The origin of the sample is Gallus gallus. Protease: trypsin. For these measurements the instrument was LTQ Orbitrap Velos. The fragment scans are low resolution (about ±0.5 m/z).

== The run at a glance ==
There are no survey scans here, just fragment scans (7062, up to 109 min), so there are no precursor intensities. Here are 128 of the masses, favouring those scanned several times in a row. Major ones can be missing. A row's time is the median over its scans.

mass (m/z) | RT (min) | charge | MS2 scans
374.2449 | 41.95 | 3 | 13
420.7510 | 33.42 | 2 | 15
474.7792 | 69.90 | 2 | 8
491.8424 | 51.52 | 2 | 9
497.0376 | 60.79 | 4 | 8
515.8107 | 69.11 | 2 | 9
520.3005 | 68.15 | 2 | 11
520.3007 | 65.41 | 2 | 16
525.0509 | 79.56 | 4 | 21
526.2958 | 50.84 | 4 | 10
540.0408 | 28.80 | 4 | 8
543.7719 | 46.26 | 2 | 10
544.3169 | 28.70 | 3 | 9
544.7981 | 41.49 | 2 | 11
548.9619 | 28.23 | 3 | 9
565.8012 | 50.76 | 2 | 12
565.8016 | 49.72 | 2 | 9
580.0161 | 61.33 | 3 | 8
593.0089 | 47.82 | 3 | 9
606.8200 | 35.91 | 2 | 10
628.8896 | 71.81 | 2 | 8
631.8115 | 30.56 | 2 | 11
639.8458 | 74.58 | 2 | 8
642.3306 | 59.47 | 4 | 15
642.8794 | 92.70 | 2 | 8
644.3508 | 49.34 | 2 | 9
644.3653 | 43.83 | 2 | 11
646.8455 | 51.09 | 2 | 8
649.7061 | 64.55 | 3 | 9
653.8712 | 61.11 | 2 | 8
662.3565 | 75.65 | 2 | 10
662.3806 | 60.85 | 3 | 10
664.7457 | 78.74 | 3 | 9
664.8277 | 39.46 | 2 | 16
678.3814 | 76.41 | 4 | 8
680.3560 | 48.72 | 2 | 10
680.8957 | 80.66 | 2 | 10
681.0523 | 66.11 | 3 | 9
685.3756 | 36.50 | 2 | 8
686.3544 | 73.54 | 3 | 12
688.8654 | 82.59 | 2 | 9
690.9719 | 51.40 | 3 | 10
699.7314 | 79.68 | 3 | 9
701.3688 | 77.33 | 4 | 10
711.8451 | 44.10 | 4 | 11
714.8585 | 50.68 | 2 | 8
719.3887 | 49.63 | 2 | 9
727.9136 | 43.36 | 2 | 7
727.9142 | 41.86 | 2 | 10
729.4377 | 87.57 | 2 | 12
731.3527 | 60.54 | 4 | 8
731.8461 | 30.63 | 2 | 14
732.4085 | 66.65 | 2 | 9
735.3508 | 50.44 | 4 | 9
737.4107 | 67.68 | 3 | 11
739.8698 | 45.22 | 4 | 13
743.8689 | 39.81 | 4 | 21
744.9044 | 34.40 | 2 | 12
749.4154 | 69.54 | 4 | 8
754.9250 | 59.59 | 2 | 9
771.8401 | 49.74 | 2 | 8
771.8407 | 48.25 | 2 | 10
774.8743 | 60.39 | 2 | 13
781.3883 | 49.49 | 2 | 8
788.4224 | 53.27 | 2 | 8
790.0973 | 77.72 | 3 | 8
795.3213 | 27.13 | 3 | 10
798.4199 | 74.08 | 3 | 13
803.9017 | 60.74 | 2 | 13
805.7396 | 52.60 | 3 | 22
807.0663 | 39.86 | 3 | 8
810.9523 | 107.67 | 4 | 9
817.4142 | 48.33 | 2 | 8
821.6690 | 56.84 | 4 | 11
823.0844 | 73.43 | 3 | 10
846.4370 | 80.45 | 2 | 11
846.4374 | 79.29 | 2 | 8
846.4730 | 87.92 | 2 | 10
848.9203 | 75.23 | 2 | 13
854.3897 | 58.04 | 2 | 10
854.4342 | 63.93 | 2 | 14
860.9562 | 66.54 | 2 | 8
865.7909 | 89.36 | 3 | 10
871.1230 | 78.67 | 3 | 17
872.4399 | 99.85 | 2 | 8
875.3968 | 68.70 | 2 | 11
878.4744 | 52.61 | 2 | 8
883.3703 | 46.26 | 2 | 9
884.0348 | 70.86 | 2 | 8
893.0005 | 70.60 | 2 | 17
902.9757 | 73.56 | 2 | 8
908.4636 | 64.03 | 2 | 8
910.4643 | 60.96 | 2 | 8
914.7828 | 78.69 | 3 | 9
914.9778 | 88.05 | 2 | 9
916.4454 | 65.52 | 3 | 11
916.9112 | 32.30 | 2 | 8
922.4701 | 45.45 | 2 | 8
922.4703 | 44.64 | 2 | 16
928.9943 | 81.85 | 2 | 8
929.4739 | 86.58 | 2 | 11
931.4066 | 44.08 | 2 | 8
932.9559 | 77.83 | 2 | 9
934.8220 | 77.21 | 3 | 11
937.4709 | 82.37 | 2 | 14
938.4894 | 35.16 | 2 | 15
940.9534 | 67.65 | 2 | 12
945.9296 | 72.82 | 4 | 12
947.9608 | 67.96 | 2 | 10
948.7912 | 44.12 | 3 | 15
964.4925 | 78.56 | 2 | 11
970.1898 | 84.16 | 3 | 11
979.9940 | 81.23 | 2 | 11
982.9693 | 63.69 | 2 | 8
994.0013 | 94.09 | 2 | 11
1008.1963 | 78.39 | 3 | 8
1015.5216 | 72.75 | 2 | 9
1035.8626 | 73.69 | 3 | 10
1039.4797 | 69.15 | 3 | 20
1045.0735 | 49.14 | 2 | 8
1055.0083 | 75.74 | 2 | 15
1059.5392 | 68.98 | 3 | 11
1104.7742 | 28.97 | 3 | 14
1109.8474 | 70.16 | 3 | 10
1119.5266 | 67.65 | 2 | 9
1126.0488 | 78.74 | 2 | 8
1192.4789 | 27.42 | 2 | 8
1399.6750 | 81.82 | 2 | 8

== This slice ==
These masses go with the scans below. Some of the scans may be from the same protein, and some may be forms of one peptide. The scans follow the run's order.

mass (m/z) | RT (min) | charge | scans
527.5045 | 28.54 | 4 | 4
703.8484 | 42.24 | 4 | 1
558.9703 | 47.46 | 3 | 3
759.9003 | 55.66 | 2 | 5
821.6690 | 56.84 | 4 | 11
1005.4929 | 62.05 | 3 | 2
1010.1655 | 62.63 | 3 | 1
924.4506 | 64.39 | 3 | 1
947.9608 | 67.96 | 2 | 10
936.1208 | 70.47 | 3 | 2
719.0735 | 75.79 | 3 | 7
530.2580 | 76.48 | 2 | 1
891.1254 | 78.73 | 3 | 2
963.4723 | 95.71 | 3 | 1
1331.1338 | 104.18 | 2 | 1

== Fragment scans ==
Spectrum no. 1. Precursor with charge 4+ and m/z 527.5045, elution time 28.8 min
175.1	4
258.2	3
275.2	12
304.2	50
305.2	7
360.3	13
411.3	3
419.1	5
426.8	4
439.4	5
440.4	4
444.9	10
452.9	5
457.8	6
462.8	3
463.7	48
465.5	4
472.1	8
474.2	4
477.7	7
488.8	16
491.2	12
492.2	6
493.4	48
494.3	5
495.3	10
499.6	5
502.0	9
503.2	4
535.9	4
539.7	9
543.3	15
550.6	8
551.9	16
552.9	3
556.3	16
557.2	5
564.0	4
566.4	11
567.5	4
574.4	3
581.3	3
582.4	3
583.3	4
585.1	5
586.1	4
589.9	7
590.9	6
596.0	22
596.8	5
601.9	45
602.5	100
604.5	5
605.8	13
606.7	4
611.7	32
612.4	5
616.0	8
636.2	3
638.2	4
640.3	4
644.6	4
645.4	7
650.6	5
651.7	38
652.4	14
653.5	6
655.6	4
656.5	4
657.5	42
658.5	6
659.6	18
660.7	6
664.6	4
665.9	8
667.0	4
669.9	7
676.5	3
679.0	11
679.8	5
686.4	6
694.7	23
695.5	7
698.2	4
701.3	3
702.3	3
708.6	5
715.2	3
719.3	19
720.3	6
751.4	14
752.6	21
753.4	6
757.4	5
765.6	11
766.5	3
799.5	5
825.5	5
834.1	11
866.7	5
Top hit: HHTDLDASKITHGQFDER (near certain)
From: Creatine kinase S-type, mitochondrial (CKMT2, P11009)
Assignments:
m/z 175.1: y1
m/z 304.2: y2
m/z 566.4: y4
m/z 751.4: y6
m/z 444.9: y7^2
m/z 551.9: y9^2
m/z 659.6: y11^2
m/z 463.7: y12^3
m/z 752.6: y13^2
m/z 611.7: y16^3
m/z 657.5: y17^3
m/z 275.2: b2
m/z 491.2: b4
m/z 604.5: b5
m/z 719.3: b6
m/z 360.3: b6^2
m/z 679.0: b12^2
m/z 567.5: y4 M+1
m/z 720.3: b6 M+1

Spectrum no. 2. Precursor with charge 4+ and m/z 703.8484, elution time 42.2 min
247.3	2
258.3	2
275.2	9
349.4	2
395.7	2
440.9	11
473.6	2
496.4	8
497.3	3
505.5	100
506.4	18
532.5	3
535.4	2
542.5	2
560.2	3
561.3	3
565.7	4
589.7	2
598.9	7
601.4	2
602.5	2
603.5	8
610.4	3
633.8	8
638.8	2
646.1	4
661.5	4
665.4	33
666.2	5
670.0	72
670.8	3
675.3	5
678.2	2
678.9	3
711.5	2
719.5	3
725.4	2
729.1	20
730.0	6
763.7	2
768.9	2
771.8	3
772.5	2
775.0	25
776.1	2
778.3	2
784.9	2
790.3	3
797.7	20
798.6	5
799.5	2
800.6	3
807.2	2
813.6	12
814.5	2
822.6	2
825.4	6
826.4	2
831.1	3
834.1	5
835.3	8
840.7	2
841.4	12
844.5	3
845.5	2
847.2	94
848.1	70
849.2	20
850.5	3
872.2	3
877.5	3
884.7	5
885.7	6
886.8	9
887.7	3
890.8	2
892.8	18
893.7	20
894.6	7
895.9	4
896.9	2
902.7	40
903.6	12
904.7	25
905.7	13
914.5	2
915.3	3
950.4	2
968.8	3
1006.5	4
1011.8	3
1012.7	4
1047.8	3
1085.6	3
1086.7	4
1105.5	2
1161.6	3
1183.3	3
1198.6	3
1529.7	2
Compared with scan 1, this peptide measures about 705.38 Da heavier. Recurring here: that scan's b2, b6 and b12^2. Shifted by that mass, divided by the ion's charge: that scan's y7^2 to 797.7 (y13^2 here), y9^2 to 904.7 (y15^2 here), y16^3 to 847.2 (y22^3 here), y17^3 to 892.8 (y23^3 here).
Top hit: HHTDLDASKITHGQFDERYVLSSR (near certain)
From: Creatine kinase S-type, mitochondrial (CKMT2, P11009)
Assignments:
m/z 440.9: y7^2
m/z 505.5: y8^2
m/z 729.1: y12^2
m/z 797.7: y13^2
m/z 904.7: y15^2
m/z 968.8: y16^2
m/z 1047.8: y18^2
m/z 1161.6: y20^2
m/z 775.0: y20^3
m/z 847.2: y22^3
m/z 892.8: y23^3
m/z 275.2: b2
m/z 719.5: b6
m/z 790.3: b7
m/z 877.5: b8
m/z 610.4: b11^2
m/z 678.9: b12^2
m/z 902.7: b16^2
m/z 670.0: b12-H2O^2
m/z 893.7: b16-H2O^2
m/z 886.8: y23-H2O^3 or y23-NH3^3

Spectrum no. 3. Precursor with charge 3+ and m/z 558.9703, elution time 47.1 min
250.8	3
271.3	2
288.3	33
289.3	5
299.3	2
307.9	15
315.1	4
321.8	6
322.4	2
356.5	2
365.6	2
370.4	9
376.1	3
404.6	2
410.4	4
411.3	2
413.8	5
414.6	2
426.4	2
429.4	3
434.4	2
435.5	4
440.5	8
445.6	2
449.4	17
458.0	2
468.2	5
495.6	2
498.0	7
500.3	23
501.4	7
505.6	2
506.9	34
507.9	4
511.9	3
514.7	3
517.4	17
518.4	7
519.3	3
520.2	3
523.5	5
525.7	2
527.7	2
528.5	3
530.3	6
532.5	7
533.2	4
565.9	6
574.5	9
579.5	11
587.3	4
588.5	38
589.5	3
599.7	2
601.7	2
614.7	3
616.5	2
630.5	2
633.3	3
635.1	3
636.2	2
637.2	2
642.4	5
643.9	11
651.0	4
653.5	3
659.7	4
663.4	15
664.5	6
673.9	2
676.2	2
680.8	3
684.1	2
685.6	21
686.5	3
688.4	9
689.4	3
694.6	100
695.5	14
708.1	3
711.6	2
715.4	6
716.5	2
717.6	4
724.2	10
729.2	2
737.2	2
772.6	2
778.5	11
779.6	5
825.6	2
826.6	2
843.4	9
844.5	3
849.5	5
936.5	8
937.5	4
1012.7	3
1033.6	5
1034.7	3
Top hit: RKLFPPSADYPDLR (near certain)
From: Creatine kinase S-type, mitochondrial (CKMT2, P11009)
Assignments:
m/z 288.3: y2
m/z 500.3: y4
m/z 663.4: y5
m/z 778.5: y6
m/z 849.5: y7
m/z 936.5: y8
m/z 1033.6: y9
m/z 517.4: y9^2
m/z 565.9: y10^2
m/z 642.4: b5
m/z 826.6: b7
m/z 449.4: b8^2
m/z 506.9: b9^2
m/z 588.5: b10^2
m/z 694.6: b12^2
m/z 579.5: b10-H2O^2
m/z 685.6: b12-H2O^2
m/z 370.4: b6^2 or a3
m/z 501.4: y4 M+1
m/z 664.5: y5 M+1
m/z 779.6: y6 M+1
m/z 937.5: y8 M+1
m/z 1034.7: y9 M+1

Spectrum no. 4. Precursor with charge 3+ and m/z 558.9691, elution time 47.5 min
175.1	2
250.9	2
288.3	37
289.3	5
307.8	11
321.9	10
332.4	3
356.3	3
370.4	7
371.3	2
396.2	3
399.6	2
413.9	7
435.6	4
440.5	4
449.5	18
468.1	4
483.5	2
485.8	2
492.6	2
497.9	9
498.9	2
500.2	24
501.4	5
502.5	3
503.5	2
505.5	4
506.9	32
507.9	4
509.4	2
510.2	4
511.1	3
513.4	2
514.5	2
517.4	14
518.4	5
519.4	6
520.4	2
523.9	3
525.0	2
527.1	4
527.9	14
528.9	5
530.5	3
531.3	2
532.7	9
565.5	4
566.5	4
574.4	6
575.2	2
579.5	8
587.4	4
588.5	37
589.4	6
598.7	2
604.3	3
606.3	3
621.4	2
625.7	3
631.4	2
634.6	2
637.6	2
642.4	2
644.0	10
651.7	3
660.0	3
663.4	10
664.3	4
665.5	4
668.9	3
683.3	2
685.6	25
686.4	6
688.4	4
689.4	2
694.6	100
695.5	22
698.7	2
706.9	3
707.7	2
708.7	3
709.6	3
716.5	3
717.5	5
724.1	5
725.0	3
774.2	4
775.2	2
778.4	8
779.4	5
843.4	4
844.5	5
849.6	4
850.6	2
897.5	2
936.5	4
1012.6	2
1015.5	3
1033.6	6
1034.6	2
The same precursor as scan 3 and at about the same time. Shared peaks include scan 3's b10^2, b12^2, y2, y4, y5, y6, y8 and y9.
Top hit: RKLFPPSADYPDLR (near certain)
From: Creatine kinase S-type, mitochondrial (CKMT2, P11009)
Assignments:
m/z 175.1: y1
m/z 288.3: y2
m/z 500.2: y4
m/z 663.4: y5
m/z 778.4: y6
m/z 936.5: y8
m/z 1033.6: y9
m/z 642.4: b5
m/z 321.9: b5^2
m/z 897.5: b8
m/z 449.5: b8^2
m/z 1012.6: b9
m/z 506.9: b9^2
m/z 588.5: b10^2
m/z 694.6: b12^2
m/z 497.9: b9-H2O^2
m/z 579.5: b10-H2O^2
m/z 685.6: b12-H2O^2
m/z 517.4: y9^2 or a4
m/z 501.4: y4 M+1
m/z 664.3: y5 M+1
m/z 779.4: y6 M+1
m/z 1034.6: y9 M+1

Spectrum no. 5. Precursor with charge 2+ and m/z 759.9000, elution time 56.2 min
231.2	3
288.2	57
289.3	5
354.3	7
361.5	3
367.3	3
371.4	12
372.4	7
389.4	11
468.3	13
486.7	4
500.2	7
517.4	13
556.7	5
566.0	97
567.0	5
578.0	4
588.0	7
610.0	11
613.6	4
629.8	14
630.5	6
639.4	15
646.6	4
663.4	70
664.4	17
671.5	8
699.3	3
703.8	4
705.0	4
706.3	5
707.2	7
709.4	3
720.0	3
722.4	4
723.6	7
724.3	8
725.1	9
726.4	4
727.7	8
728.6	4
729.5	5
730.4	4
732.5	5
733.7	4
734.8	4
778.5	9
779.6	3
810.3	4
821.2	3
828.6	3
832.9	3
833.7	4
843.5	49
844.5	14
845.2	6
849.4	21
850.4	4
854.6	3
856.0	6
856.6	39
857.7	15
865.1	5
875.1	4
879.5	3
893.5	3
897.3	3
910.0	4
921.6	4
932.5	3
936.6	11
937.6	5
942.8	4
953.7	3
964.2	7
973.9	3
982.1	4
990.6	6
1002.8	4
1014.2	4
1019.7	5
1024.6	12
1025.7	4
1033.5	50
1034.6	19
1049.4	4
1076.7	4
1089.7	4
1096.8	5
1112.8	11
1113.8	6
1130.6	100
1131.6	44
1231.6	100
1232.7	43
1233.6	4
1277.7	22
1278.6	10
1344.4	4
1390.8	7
Compared with scan 4, the neutral mass is about 156.10 Da lighter. The peaks in common include scan 4's y2, y5, y6, y8 and y9. Shifted by that mass: that scan's b9 to 856.6 (b8 here).
Top hit: KLFPPSADYPDLR (near certain)
From: Creatine kinase S-type, mitochondrial (CKMT2, P11009)
Assignments:
m/z 288.2: y2
m/z 663.4: y5
m/z 778.5: y6
m/z 849.4: y7
m/z 936.6: y8
m/z 1033.5: y9
m/z 517.4: y9^2
m/z 1130.6: y10
m/z 566.0: y10^2
m/z 1277.7: y11
m/z 639.4: y11^2
m/z 1390.8: y12
m/z 389.4: b3
m/z 856.6: b8
m/z 1019.7: b9
m/z 1231.6: b11
m/z 468.3: b4-H2O
m/z 723.6: b7-H2O
m/z 371.4: b3-H2O or b7^2
m/z 664.4: y5 M+1
m/z 779.6: y6 M+1
m/z 850.4: y7 M+1
m/z 857.7: b8 M+1
m/z 937.6: y8 M+1
m/z 1034.6: y9 M+1
m/z 1131.6: y10 M+1
m/z 1232.7: b11 M+1
m/z 1278.6: y11 M+1

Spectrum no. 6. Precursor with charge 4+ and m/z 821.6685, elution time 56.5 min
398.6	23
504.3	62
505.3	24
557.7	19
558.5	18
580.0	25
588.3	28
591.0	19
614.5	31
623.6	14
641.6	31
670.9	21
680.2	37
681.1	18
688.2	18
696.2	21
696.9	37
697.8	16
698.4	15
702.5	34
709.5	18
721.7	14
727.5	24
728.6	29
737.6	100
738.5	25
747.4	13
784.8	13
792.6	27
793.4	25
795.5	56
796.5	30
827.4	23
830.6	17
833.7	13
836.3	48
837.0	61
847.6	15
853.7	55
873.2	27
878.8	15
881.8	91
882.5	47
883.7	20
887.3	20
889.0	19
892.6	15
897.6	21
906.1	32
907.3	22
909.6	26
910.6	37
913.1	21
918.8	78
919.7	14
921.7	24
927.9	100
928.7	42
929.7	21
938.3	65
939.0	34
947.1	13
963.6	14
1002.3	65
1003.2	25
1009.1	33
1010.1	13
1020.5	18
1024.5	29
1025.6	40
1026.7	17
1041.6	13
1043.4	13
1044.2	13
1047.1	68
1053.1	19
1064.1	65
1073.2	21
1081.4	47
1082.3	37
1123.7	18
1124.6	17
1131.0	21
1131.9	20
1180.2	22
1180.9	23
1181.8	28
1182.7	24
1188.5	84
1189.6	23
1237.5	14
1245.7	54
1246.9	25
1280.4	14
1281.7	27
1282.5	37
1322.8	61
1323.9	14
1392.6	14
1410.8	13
Top hit: LRDKLTPNGYSLDQC(+57.02)IQTGVDNPGHPFIK (near certain)
From: Creatine kinase S-type, mitochondrial (CKMT2, P11009)
Assignments:
m/z 504.3: y4
m/z 698.4: y6
m/z 795.5: y7
m/z 909.6: y8
m/z 1024.5: y9
m/z 1123.7: y10
m/z 591.0: y11^2
m/z 1281.7: y12
m/z 906.1: y16^2
m/z 963.6: y17^2
m/z 727.5: b6
m/z 580.0: b10^2
m/z 1245.7: b11
m/z 623.6: b11^2
m/z 737.6: b13^2
m/z 938.3: b16^2
m/z 1002.3: b17^2
m/z 1081.4: b19^2
m/z 1188.5: b21^2
m/z 1009.1: b27^3
m/z 641.6: y5 or y12^2
m/z 709.5: b6-H2O or y19^3
m/z 792.6: b14-H2O^2 or b21^3
m/z 881.8: b15^2 or b24^3
m/z 505.3: y4 M+1
m/z 796.5: y7 M+1

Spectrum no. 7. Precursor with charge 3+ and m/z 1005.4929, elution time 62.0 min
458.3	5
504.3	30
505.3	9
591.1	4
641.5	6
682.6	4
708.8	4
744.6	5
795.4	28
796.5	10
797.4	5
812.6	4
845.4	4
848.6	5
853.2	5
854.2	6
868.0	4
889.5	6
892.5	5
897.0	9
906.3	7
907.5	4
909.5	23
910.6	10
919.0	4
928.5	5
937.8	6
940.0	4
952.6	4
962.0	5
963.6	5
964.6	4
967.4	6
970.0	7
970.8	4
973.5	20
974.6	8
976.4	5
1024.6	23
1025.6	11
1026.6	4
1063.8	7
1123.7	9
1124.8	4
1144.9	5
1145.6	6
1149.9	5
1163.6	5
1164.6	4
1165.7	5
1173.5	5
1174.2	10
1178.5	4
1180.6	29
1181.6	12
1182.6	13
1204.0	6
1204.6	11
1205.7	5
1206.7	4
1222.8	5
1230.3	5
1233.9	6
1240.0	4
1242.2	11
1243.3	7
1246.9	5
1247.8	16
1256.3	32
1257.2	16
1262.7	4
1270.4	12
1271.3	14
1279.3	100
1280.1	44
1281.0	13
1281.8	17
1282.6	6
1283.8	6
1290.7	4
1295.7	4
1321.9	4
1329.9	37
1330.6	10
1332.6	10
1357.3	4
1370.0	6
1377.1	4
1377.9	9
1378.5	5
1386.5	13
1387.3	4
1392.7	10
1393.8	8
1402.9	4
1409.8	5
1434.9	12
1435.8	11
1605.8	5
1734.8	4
Against scan 6, the neutral mass is about 269.19 Da lighter. Shared peaks include scan 6's y4, y7, y8, y9, y10, y12 and y17^2. Moved by the same mass: scan 6's b6 to 458.3 (b4 here).
Top hit: DKLTPNGYSLDQC(+57.02)IQTGVDNPGHPFIK (near certain)
From: Creatine kinase S-type, mitochondrial (CKMT2, P11009)
Assignments:
m/z 504.3: y4
m/z 795.4: y7
m/z 909.5: y8
m/z 1024.6: y9
m/z 1123.7: y10
m/z 1180.6: y11
m/z 1281.8: y12
m/z 1409.8: y13
m/z 963.6: y17^2
m/z 1063.8: y19^2
m/z 1173.5: y21^2
m/z 1279.3: y23^2
m/z 1329.9: y24^2
m/z 1386.5: y25^2
m/z 458.3: b4
m/z 889.5: b8
m/z 1204.6: b11
m/z 1332.6: b12
m/z 1605.8: b14
m/z 1256.3: b23^2
m/z 1434.9: b26^2
m/z 892.5: y8-NH3
m/z 1163.6: y11-NH3
m/z 1392.7: y13-NH3
m/z 897.0: y16-H2O^2
m/z 505.3: y4 M+1
m/z 796.5: y7 M+1
m/z 910.6: y8 M+1
m/z 1025.6: y9 M+1
m/z 1124.8: y10 M+1
m/z 1181.6: y11 M+1
m/z 1205.7: b11 M+1
m/z 1282.6: y12 M+1
m/z 1393.8: y13-NH3 M+1

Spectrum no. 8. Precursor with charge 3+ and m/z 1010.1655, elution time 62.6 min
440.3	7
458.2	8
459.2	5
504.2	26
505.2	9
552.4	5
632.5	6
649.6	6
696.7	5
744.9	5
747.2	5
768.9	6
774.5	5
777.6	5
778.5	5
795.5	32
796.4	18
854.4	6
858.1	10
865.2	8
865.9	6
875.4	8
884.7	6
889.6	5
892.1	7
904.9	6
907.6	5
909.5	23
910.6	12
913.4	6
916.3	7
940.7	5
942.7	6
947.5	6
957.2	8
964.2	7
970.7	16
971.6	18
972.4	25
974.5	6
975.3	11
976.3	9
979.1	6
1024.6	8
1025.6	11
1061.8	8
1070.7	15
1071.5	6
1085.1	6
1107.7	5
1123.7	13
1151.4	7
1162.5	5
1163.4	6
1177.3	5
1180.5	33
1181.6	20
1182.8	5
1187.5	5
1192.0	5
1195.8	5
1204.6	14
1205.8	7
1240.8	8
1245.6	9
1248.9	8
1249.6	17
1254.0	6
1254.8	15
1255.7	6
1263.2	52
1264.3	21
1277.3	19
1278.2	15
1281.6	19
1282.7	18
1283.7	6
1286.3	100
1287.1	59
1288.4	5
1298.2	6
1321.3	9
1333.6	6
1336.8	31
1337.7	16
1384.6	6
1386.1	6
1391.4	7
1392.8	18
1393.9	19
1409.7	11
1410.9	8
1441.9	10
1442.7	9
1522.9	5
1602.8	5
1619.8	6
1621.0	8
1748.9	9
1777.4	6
Compared with scan 7, this peptide measures about 14.02 Da heavier. Recurring here: that scan's b11, y4, y7, y8, y9, y10, y12 and y13. Moved by the same mass, divided by the ion's charge: that scan's b14 to 1619.8, b23^2 to 1263.2, b26^2 to 1441.9, y17^2 to 970.7, y19^2 to 1070.7.
Top hit: DKLTPNGYSLDQC(+71.04)IQTGVDNPGHPFIK (likely)
From: Creatine kinase S-type, mitochondrial (CKMT2, P11009), if the peptide is right
Assignments:
m/z 504.2: y4
m/z 795.5: y7
m/z 909.5: y8
m/z 1024.6: y9
m/z 1123.7: y10
m/z 1281.6: y12
m/z 1409.7: y13
m/z 1522.9: y14
m/z 970.7: y17^2
m/z 1070.7: y19^2
m/z 1286.3: y23^2
m/z 858.1: y23^3
m/z 1336.8: y24^2
m/z 458.2: b4
m/z 889.6: b8
m/z 1204.6: b11
m/z 1619.8: b14
m/z 1263.2: b23^2
m/z 1441.9: b26^2
m/z 1162.5: y11-H2O
m/z 1277.3: y23-H2O^2
m/z 440.3: b4-H2O
m/z 1187.5: b11-NH3
m/z 1180.5: y11 or y21^2
m/z 505.2: y4 M+1
m/z 796.4: y7 M+1
m/z 910.6: y8 M+1
m/z 1205.8: b11 M+1
m/z 1282.7: y12 M+1
m/z 1410.9: y13 M+1

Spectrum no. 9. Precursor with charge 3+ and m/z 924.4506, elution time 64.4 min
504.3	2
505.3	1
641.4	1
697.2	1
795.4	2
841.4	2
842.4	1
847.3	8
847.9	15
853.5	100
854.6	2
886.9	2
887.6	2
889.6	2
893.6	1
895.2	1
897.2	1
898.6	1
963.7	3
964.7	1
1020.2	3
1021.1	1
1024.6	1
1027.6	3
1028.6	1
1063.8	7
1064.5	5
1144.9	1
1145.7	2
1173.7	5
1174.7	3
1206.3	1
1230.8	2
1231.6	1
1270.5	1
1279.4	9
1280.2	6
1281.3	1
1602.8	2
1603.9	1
Relative to scan 7, this peptide measures about 243.13 Da lighter. Shared peaks include that scan's y4, y17^2, y19^2, y21^2 and y23^2.
Top hit: LTPNGYSLDQC(+57.02)IQTGVDNPGHPFIK (near certain)
From: Creatine kinase S-type, mitochondrial (CKMT2, P11009)
Assignments:
m/z 504.3: y4
m/z 963.7: y17^2
m/z 1020.2: y18^2
m/z 1063.8: y19^2
m/z 1173.7: y21^2
m/z 1230.8: y22^2
m/z 1279.4: y23^2
m/z 853.5: y23^3
m/z 847.3: y23-H2O^3

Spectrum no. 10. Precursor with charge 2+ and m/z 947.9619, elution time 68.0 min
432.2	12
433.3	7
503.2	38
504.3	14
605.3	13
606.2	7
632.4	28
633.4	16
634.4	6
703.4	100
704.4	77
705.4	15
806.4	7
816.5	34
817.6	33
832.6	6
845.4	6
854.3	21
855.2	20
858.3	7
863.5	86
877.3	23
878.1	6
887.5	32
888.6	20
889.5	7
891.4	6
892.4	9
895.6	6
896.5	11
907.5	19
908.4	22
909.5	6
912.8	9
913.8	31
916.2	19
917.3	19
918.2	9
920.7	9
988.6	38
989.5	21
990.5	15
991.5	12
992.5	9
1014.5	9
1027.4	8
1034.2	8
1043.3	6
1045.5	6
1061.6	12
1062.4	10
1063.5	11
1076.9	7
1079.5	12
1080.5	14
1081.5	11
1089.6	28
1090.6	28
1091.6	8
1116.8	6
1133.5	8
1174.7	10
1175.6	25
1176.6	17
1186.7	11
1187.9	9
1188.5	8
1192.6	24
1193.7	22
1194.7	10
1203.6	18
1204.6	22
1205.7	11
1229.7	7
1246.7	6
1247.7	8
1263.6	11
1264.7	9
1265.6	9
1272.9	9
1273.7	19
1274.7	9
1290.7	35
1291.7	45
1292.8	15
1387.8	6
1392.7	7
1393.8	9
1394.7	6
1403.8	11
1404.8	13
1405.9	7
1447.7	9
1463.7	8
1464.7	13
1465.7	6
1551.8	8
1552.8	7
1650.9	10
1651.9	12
Top hit: C(+57.02)LC(+57.02)ISGAIGC(+57.02)TPIFTPK (long shot); or M(+15.99)REAQSMGKEALADSVR (long shot)
From: Cellular communication network factor 6 (A0A8V0YEM6), if the peptide is right
Assignments for the leading candidate:
m/z 605.3: y5
m/z 1133.5: y10
m/z 1204.6: y11
m/z 1290.7: b12
m/z 1403.8: b13
m/z 1651.9: b15
m/z 1186.7: y11-H2O
m/z 1175.6: b11-H2O
m/z 1176.6: b11-H2O M+1
m/z 1205.7: y11 M+1

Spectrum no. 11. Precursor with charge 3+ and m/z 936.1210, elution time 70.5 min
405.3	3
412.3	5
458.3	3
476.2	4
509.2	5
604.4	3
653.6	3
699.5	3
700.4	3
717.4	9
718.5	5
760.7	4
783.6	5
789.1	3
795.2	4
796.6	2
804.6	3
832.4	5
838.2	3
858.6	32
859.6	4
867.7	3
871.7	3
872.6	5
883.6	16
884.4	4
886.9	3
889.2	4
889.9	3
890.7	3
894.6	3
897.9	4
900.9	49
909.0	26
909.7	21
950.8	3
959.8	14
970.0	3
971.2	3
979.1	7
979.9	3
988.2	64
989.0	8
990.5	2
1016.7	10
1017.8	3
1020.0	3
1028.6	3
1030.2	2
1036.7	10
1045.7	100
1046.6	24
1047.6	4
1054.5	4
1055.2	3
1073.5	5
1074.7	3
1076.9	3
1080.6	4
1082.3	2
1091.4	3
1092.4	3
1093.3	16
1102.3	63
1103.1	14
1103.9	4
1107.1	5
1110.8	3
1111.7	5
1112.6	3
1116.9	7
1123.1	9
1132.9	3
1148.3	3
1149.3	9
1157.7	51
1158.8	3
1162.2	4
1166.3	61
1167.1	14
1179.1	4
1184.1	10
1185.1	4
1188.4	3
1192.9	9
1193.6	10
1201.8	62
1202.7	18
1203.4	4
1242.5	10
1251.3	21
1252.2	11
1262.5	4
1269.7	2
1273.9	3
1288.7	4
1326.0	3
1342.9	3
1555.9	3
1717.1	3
Top hit: SAM(+15.99)VAQLDGTTPVC(+57.02)ETIGSHLLNYGR (near certain)
From: Cytochrome b-c1 complex subunit 1, mitochondrial (UQCRC1, A0A8V1A3B4)
Assignments:
m/z 509.2: y4
m/z 872.6: y7
m/z 1016.7: y9
m/z 858.6: y15^2
m/z 909.0: y16^2
m/z 988.2: y18^2
m/z 1045.7: y19^2
m/z 1102.3: y20^2
m/z 1166.3: y21^2
m/z 1201.8: y22^2
m/z 1251.3: y23^2
m/z 883.6: y24^3
m/z 405.3: b4
m/z 476.2: b5
m/z 832.4: b8
m/z 990.5: b10
m/z 1091.4: b11
m/z 1188.4: b12
m/z 1149.3: b22^2
m/z 1111.7: y10-H2O
m/z 1192.9: y22-H2O^2
m/z 458.3: b5-H2O
m/z 1073.5: b11-H2O
m/z 717.4: b7 or y6-H2O
m/z 1036.7: b20^2 or y19-H2O^2
m/z 1093.3: b21^2 or y20-H2O^2
m/z 1242.5: y23-H2O^2 or y23-NH3^2
m/z 1017.8: y9 M+1

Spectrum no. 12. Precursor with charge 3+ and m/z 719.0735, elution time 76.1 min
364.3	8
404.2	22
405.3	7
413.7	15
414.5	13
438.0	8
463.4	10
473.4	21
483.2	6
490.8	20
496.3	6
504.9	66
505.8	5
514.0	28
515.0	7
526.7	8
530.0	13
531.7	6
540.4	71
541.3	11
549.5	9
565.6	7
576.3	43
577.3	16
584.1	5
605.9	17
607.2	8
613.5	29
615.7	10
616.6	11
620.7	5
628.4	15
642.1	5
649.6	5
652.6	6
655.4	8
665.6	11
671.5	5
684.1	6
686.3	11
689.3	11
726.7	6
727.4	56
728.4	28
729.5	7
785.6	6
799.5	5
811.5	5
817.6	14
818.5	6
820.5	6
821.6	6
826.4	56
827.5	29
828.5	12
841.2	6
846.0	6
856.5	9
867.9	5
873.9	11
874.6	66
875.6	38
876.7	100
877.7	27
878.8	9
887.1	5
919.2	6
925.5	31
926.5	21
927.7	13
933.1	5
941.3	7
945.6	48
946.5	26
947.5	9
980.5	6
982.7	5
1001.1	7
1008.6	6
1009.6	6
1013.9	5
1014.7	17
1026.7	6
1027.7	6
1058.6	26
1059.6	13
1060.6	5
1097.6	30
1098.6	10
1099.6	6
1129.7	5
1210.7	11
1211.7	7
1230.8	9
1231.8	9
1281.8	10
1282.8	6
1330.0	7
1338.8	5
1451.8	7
Top hit: REVENVVVTALAGLKGDLSGK (near certain)
From: Creatine kinase S-type, mitochondrial (CKMT2, P11009)
Assignments:
m/z 404.2: y4
m/z 576.3: y6
m/z 817.6: y8
m/z 874.6: y9
m/z 945.6: y10
m/z 473.4: y10^2
m/z 1058.6: y11
m/z 530.0: y11^2
m/z 1129.7: y12
m/z 1230.8: y13
m/z 615.7: y13^2
m/z 665.6: y14^2
m/z 821.6: y17^2
m/z 628.4: b5
m/z 727.4: b6
m/z 364.3: b6^2
m/z 826.4: b7
m/z 413.7: b7^2
m/z 925.5: b8
m/z 463.4: b8^2
m/z 1026.7: b9
m/z 514.0: b9^2
m/z 1097.6: b10
m/z 549.5: b10^2
m/z 1210.7: b11
m/z 605.9: b11^2
m/z 1281.8: b12
m/z 1338.8: b13
m/z 1451.8: b14
m/z 876.7: b17^2
m/z 933.1: b18^2
m/z 686.3: y7-H2O
m/z 799.5: y8-H2O
m/z 856.5: y9-H2O
m/z 496.3: b4-H2O
m/z 1008.6: b9-H2O
m/z 540.4: b10-H2O^2
m/z 405.3: y4 M+1
m/z 577.3: y6 M+1
m/z 728.4: b6 M+1
m/z 818.5: y8 M+1
m/z 827.5: b7 M+1
m/z 875.6: y9 M+1
m/z 926.5: b8 M+1
m/z 946.5: y10 M+1
m/z 1059.6: y11 M+1
m/z 1098.6: b10 M+1
m/z 1211.7: b11 M+1
m/z 1231.8: y13 M+1
m/z 1282.8: b12 M+1

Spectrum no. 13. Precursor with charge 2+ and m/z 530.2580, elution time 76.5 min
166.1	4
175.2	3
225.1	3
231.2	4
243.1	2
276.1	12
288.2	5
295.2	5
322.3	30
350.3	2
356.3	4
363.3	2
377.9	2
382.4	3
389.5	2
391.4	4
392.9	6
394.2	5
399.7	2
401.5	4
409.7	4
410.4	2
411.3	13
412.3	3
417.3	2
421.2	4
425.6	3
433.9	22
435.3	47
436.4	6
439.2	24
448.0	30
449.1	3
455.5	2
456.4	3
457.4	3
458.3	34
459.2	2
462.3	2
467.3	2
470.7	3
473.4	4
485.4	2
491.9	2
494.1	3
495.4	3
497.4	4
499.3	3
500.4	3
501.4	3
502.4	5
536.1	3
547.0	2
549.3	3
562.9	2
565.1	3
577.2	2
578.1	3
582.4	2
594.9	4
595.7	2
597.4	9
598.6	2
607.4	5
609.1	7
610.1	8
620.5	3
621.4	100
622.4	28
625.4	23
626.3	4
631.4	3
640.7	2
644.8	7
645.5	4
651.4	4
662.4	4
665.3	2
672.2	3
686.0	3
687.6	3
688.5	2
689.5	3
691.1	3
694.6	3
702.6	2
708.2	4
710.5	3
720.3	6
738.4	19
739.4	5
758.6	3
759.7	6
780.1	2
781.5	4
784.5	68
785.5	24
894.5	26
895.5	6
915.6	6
Top hit: SGMYWIRF (near certain)
From: Cytochrome b-c1 complex subunit 1, mitochondrial (UQCRC1, A0A8V1A3B4)
Assignments:
m/z 166.1: y1
m/z 322.3: y2
m/z 435.3: y3
m/z 621.4: y4
m/z 784.5: y5
m/z 915.6: y6
m/z 458.3: y6^2
m/z 276.1: b3
m/z 439.2: b4
m/z 625.4: b5
m/z 738.4: b6
m/z 894.5: b7
m/z 448.0: b7^2
m/z 417.3: y3-H2O
m/z 421.2: b4-H2O
m/z 411.3: a4
m/z 597.4: a5
m/z 436.4: y3 M+1
m/z 622.4: y4 M+1
m/z 626.3: b5 M+1
m/z 739.4: b6 M+1
m/z 785.5: y5 M+1
m/z 895.5: b7 M+1

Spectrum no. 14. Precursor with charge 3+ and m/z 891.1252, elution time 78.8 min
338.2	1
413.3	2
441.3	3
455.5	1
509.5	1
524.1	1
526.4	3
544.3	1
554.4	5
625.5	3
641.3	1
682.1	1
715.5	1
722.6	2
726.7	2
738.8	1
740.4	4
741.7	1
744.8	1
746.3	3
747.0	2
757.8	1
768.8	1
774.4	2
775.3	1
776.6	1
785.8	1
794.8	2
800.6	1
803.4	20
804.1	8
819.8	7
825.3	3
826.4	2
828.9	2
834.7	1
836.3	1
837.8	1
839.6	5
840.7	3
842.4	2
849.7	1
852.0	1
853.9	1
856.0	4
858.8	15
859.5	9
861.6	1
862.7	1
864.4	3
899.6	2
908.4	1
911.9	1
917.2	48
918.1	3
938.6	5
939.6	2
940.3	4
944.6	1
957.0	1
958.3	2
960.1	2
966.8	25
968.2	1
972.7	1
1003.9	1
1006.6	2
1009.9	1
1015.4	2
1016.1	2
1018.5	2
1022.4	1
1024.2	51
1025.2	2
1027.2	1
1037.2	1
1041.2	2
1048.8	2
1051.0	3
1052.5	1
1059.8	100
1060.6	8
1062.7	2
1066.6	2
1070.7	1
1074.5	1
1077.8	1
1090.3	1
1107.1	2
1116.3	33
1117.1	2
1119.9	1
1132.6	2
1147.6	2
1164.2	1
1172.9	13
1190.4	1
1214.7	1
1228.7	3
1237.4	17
Top hit: VVELLADVVQNC(+57.02)ALEESQIEKER (near certain)
From: Cytochrome b-c1 complex subunit 1, mitochondrial (UQCRC1, A0A8V1A3B4)
Assignments:
m/z 803.4: y13^2
m/z 917.2: y15^2
m/z 966.8: y16^2
m/z 1024.2: y17^2
m/z 1059.8: y18^2
m/z 1116.3: y19^2
m/z 1172.9: y20^2
m/z 1237.4: y21^2
m/z 441.3: b4
m/z 554.4: b5
m/z 625.5: b6
m/z 740.4: b7
m/z 839.6: b8
m/z 938.6: b9
m/z 1066.6: b10
m/z 526.4: a5
m/z 840.7: b8 M+1
m/z 939.6: b9 M+1

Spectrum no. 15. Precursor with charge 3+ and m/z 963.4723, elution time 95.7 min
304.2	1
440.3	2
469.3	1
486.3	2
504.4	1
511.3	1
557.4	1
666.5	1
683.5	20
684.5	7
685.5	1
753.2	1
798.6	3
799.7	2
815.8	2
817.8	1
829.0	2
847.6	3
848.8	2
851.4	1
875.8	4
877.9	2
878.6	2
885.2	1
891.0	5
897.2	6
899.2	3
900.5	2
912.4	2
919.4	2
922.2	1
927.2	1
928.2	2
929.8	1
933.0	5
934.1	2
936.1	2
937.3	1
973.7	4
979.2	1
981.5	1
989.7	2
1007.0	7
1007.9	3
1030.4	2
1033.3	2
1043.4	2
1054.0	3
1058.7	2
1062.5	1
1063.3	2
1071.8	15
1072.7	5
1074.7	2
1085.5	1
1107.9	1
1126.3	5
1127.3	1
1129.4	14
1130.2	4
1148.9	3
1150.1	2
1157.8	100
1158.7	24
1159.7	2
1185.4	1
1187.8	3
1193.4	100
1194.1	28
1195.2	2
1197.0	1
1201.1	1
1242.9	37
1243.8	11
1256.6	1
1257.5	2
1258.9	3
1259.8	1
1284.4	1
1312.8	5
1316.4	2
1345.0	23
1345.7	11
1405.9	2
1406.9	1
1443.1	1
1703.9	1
Top hit: TVGM(+15.99)VAGDEESYEVFAEIFDPVIKAR (near certain)
From: Creatine kinase S-type, mitochondrial (CKMT2, P11009)
Assignments:
m/z 683.5: y6
m/z 798.6: y7
m/z 1058.7: y9
m/z 1187.8: y10
m/z 1258.9: y11
m/z 1405.9: y12
m/z 899.2: y15^2
m/z 1007.0: y17^2
m/z 1071.8: y18^2
m/z 1129.4: y19^2
m/z 1157.8: y20^2
m/z 1193.4: y21^2
m/z 1242.9: y22^2
m/z 829.0: y22^3
m/z 1345.0: y24^2
m/z 897.2: y24^3
m/z 684.5: y6 M+1
m/z 799.7: y7 M+1
m/z 1259.8: y11 M+1
m/z 1406.9: y12 M+1

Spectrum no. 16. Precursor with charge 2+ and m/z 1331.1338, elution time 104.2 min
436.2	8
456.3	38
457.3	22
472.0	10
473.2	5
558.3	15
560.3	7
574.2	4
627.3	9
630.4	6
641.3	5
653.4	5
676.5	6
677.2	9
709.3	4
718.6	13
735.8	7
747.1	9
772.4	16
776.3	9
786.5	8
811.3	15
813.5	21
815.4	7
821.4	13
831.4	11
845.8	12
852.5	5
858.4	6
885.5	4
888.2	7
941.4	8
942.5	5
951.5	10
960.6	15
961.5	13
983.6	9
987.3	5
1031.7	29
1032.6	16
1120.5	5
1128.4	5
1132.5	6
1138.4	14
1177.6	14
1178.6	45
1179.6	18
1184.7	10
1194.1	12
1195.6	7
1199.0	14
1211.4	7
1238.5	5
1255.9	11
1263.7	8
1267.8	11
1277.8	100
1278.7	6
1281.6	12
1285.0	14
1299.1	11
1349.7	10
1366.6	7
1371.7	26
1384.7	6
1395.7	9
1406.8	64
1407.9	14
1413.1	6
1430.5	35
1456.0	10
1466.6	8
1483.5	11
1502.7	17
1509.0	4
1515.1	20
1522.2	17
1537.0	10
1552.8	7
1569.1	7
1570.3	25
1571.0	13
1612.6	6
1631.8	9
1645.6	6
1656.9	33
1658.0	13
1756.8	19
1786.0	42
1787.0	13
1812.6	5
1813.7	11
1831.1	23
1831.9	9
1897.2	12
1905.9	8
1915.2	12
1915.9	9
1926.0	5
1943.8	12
Against scan 15, the neutral mass is about 227.14 Da lighter. Moved by the same mass: that scan's y6 to 456.3 (y4 here), y10 to 960.6 (y8 here), y11 to 1031.7 (y9 here), y12 to 1178.6 (y10 here).
Top hit: TVGM(+15.99)VAGDEESYEVFAEIFDPVIK (near certain)
From: Creatine kinase S-type, mitochondrial (CKMT2, P11009)
Assignments:
m/z 456.3: y4
m/z 960.6: y8
m/z 1031.7: y9
m/z 1178.6: y10
m/z 1277.8: y11
m/z 1406.8: y12
m/z 1656.9: y14
m/z 1786.0: y15
m/z 1384.7: b13
m/z 1483.5: b14
m/z 1943.8: b18
m/z 813.5: y7-H2O
m/z 1552.8: y13-NH3
m/z 858.4: b9-H2O
m/z 987.3: b10-H2O
m/z 1238.5: b12-NH3
m/z 1366.6: b13-H2O
m/z 1926.0: b18-H2O
m/z 1032.6: y9 M+1
m/z 1179.6: y10 M+1
m/z 1278.7: y11 M+1
m/z 1407.9: y12 M+1
m/z 1658.0: y14 M+1
m/z 1787.0: y15 M+1

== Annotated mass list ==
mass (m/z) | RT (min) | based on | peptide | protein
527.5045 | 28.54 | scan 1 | HHTDLDASKITHGQFDER | CKMT2
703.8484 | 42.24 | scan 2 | HHTDLDASKITHGQFDERYVLSSR | CKMT2
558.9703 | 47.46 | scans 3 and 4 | RKLFPPSADYPDLR | CKMT2
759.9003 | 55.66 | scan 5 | KLFPPSADYPDLR | CKMT2
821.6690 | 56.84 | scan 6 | LRDKLTPNGYSLDQC(+57.02)IQTGVDNPGHPFIK | CKMT2
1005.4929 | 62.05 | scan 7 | DKLTPNGYSLDQC(+57.02)IQTGVDNPGHPFIK | CKMT2
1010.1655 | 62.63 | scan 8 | DKLTPNGYSLDQC(+71.04)IQTGVDNPGHPFIK (uncertain) | CKMT2, if the peptide is right
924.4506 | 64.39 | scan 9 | LTPNGYSLDQC(+57.02)IQTGVDNPGHPFIK | CKMT2
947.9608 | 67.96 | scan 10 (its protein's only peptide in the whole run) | C(+57.02)LC(+57.02)ISGAIGC(+57.02)TPIFTPK (only a guess) | Cellular communication network factor 6 (A0A8V0YEM6), if the peptide is right (rests on one peptide)
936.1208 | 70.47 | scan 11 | SAM(+15.99)VAQLDGTTPVC(+57.02)ETIGSHLLNYGR | UQCRC1
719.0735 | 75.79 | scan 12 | REVENVVVTALAGLKGDLSGK | CKMT2
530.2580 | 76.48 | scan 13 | SGMYWIRF | UQCRC1
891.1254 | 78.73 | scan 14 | VVELLADVVQNC(+57.02)ALEESQIEKER | UQCRC1
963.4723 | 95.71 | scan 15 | TVGM(+15.99)VAGDEESYEVFAEIFDPVIKAR | CKMT2
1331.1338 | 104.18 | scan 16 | TVGM(+15.99)VAGDEESYEVFAEIFDPVIK | CKMT2

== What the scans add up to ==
- Scans 1, 2, 3, 4, 5, 6, 7, 9, 12, 15 and 16: 10 peptides of Creatine kinase S-type, mitochondrial (CKMT2, P11009). These scans cover residues 45-58, 76-130, 141-164 and 186-206 of its 419 residues. Scan 8 may belong here too.
- Scans 11, 13 and 14: 3 peptides of Cytochrome b-c1 complex subunit 1, mitochondrial (UQCRC1, A0A8V1A3B4). These scans cover residues 170-192, 424-449 and 500-507 of its 507 residues.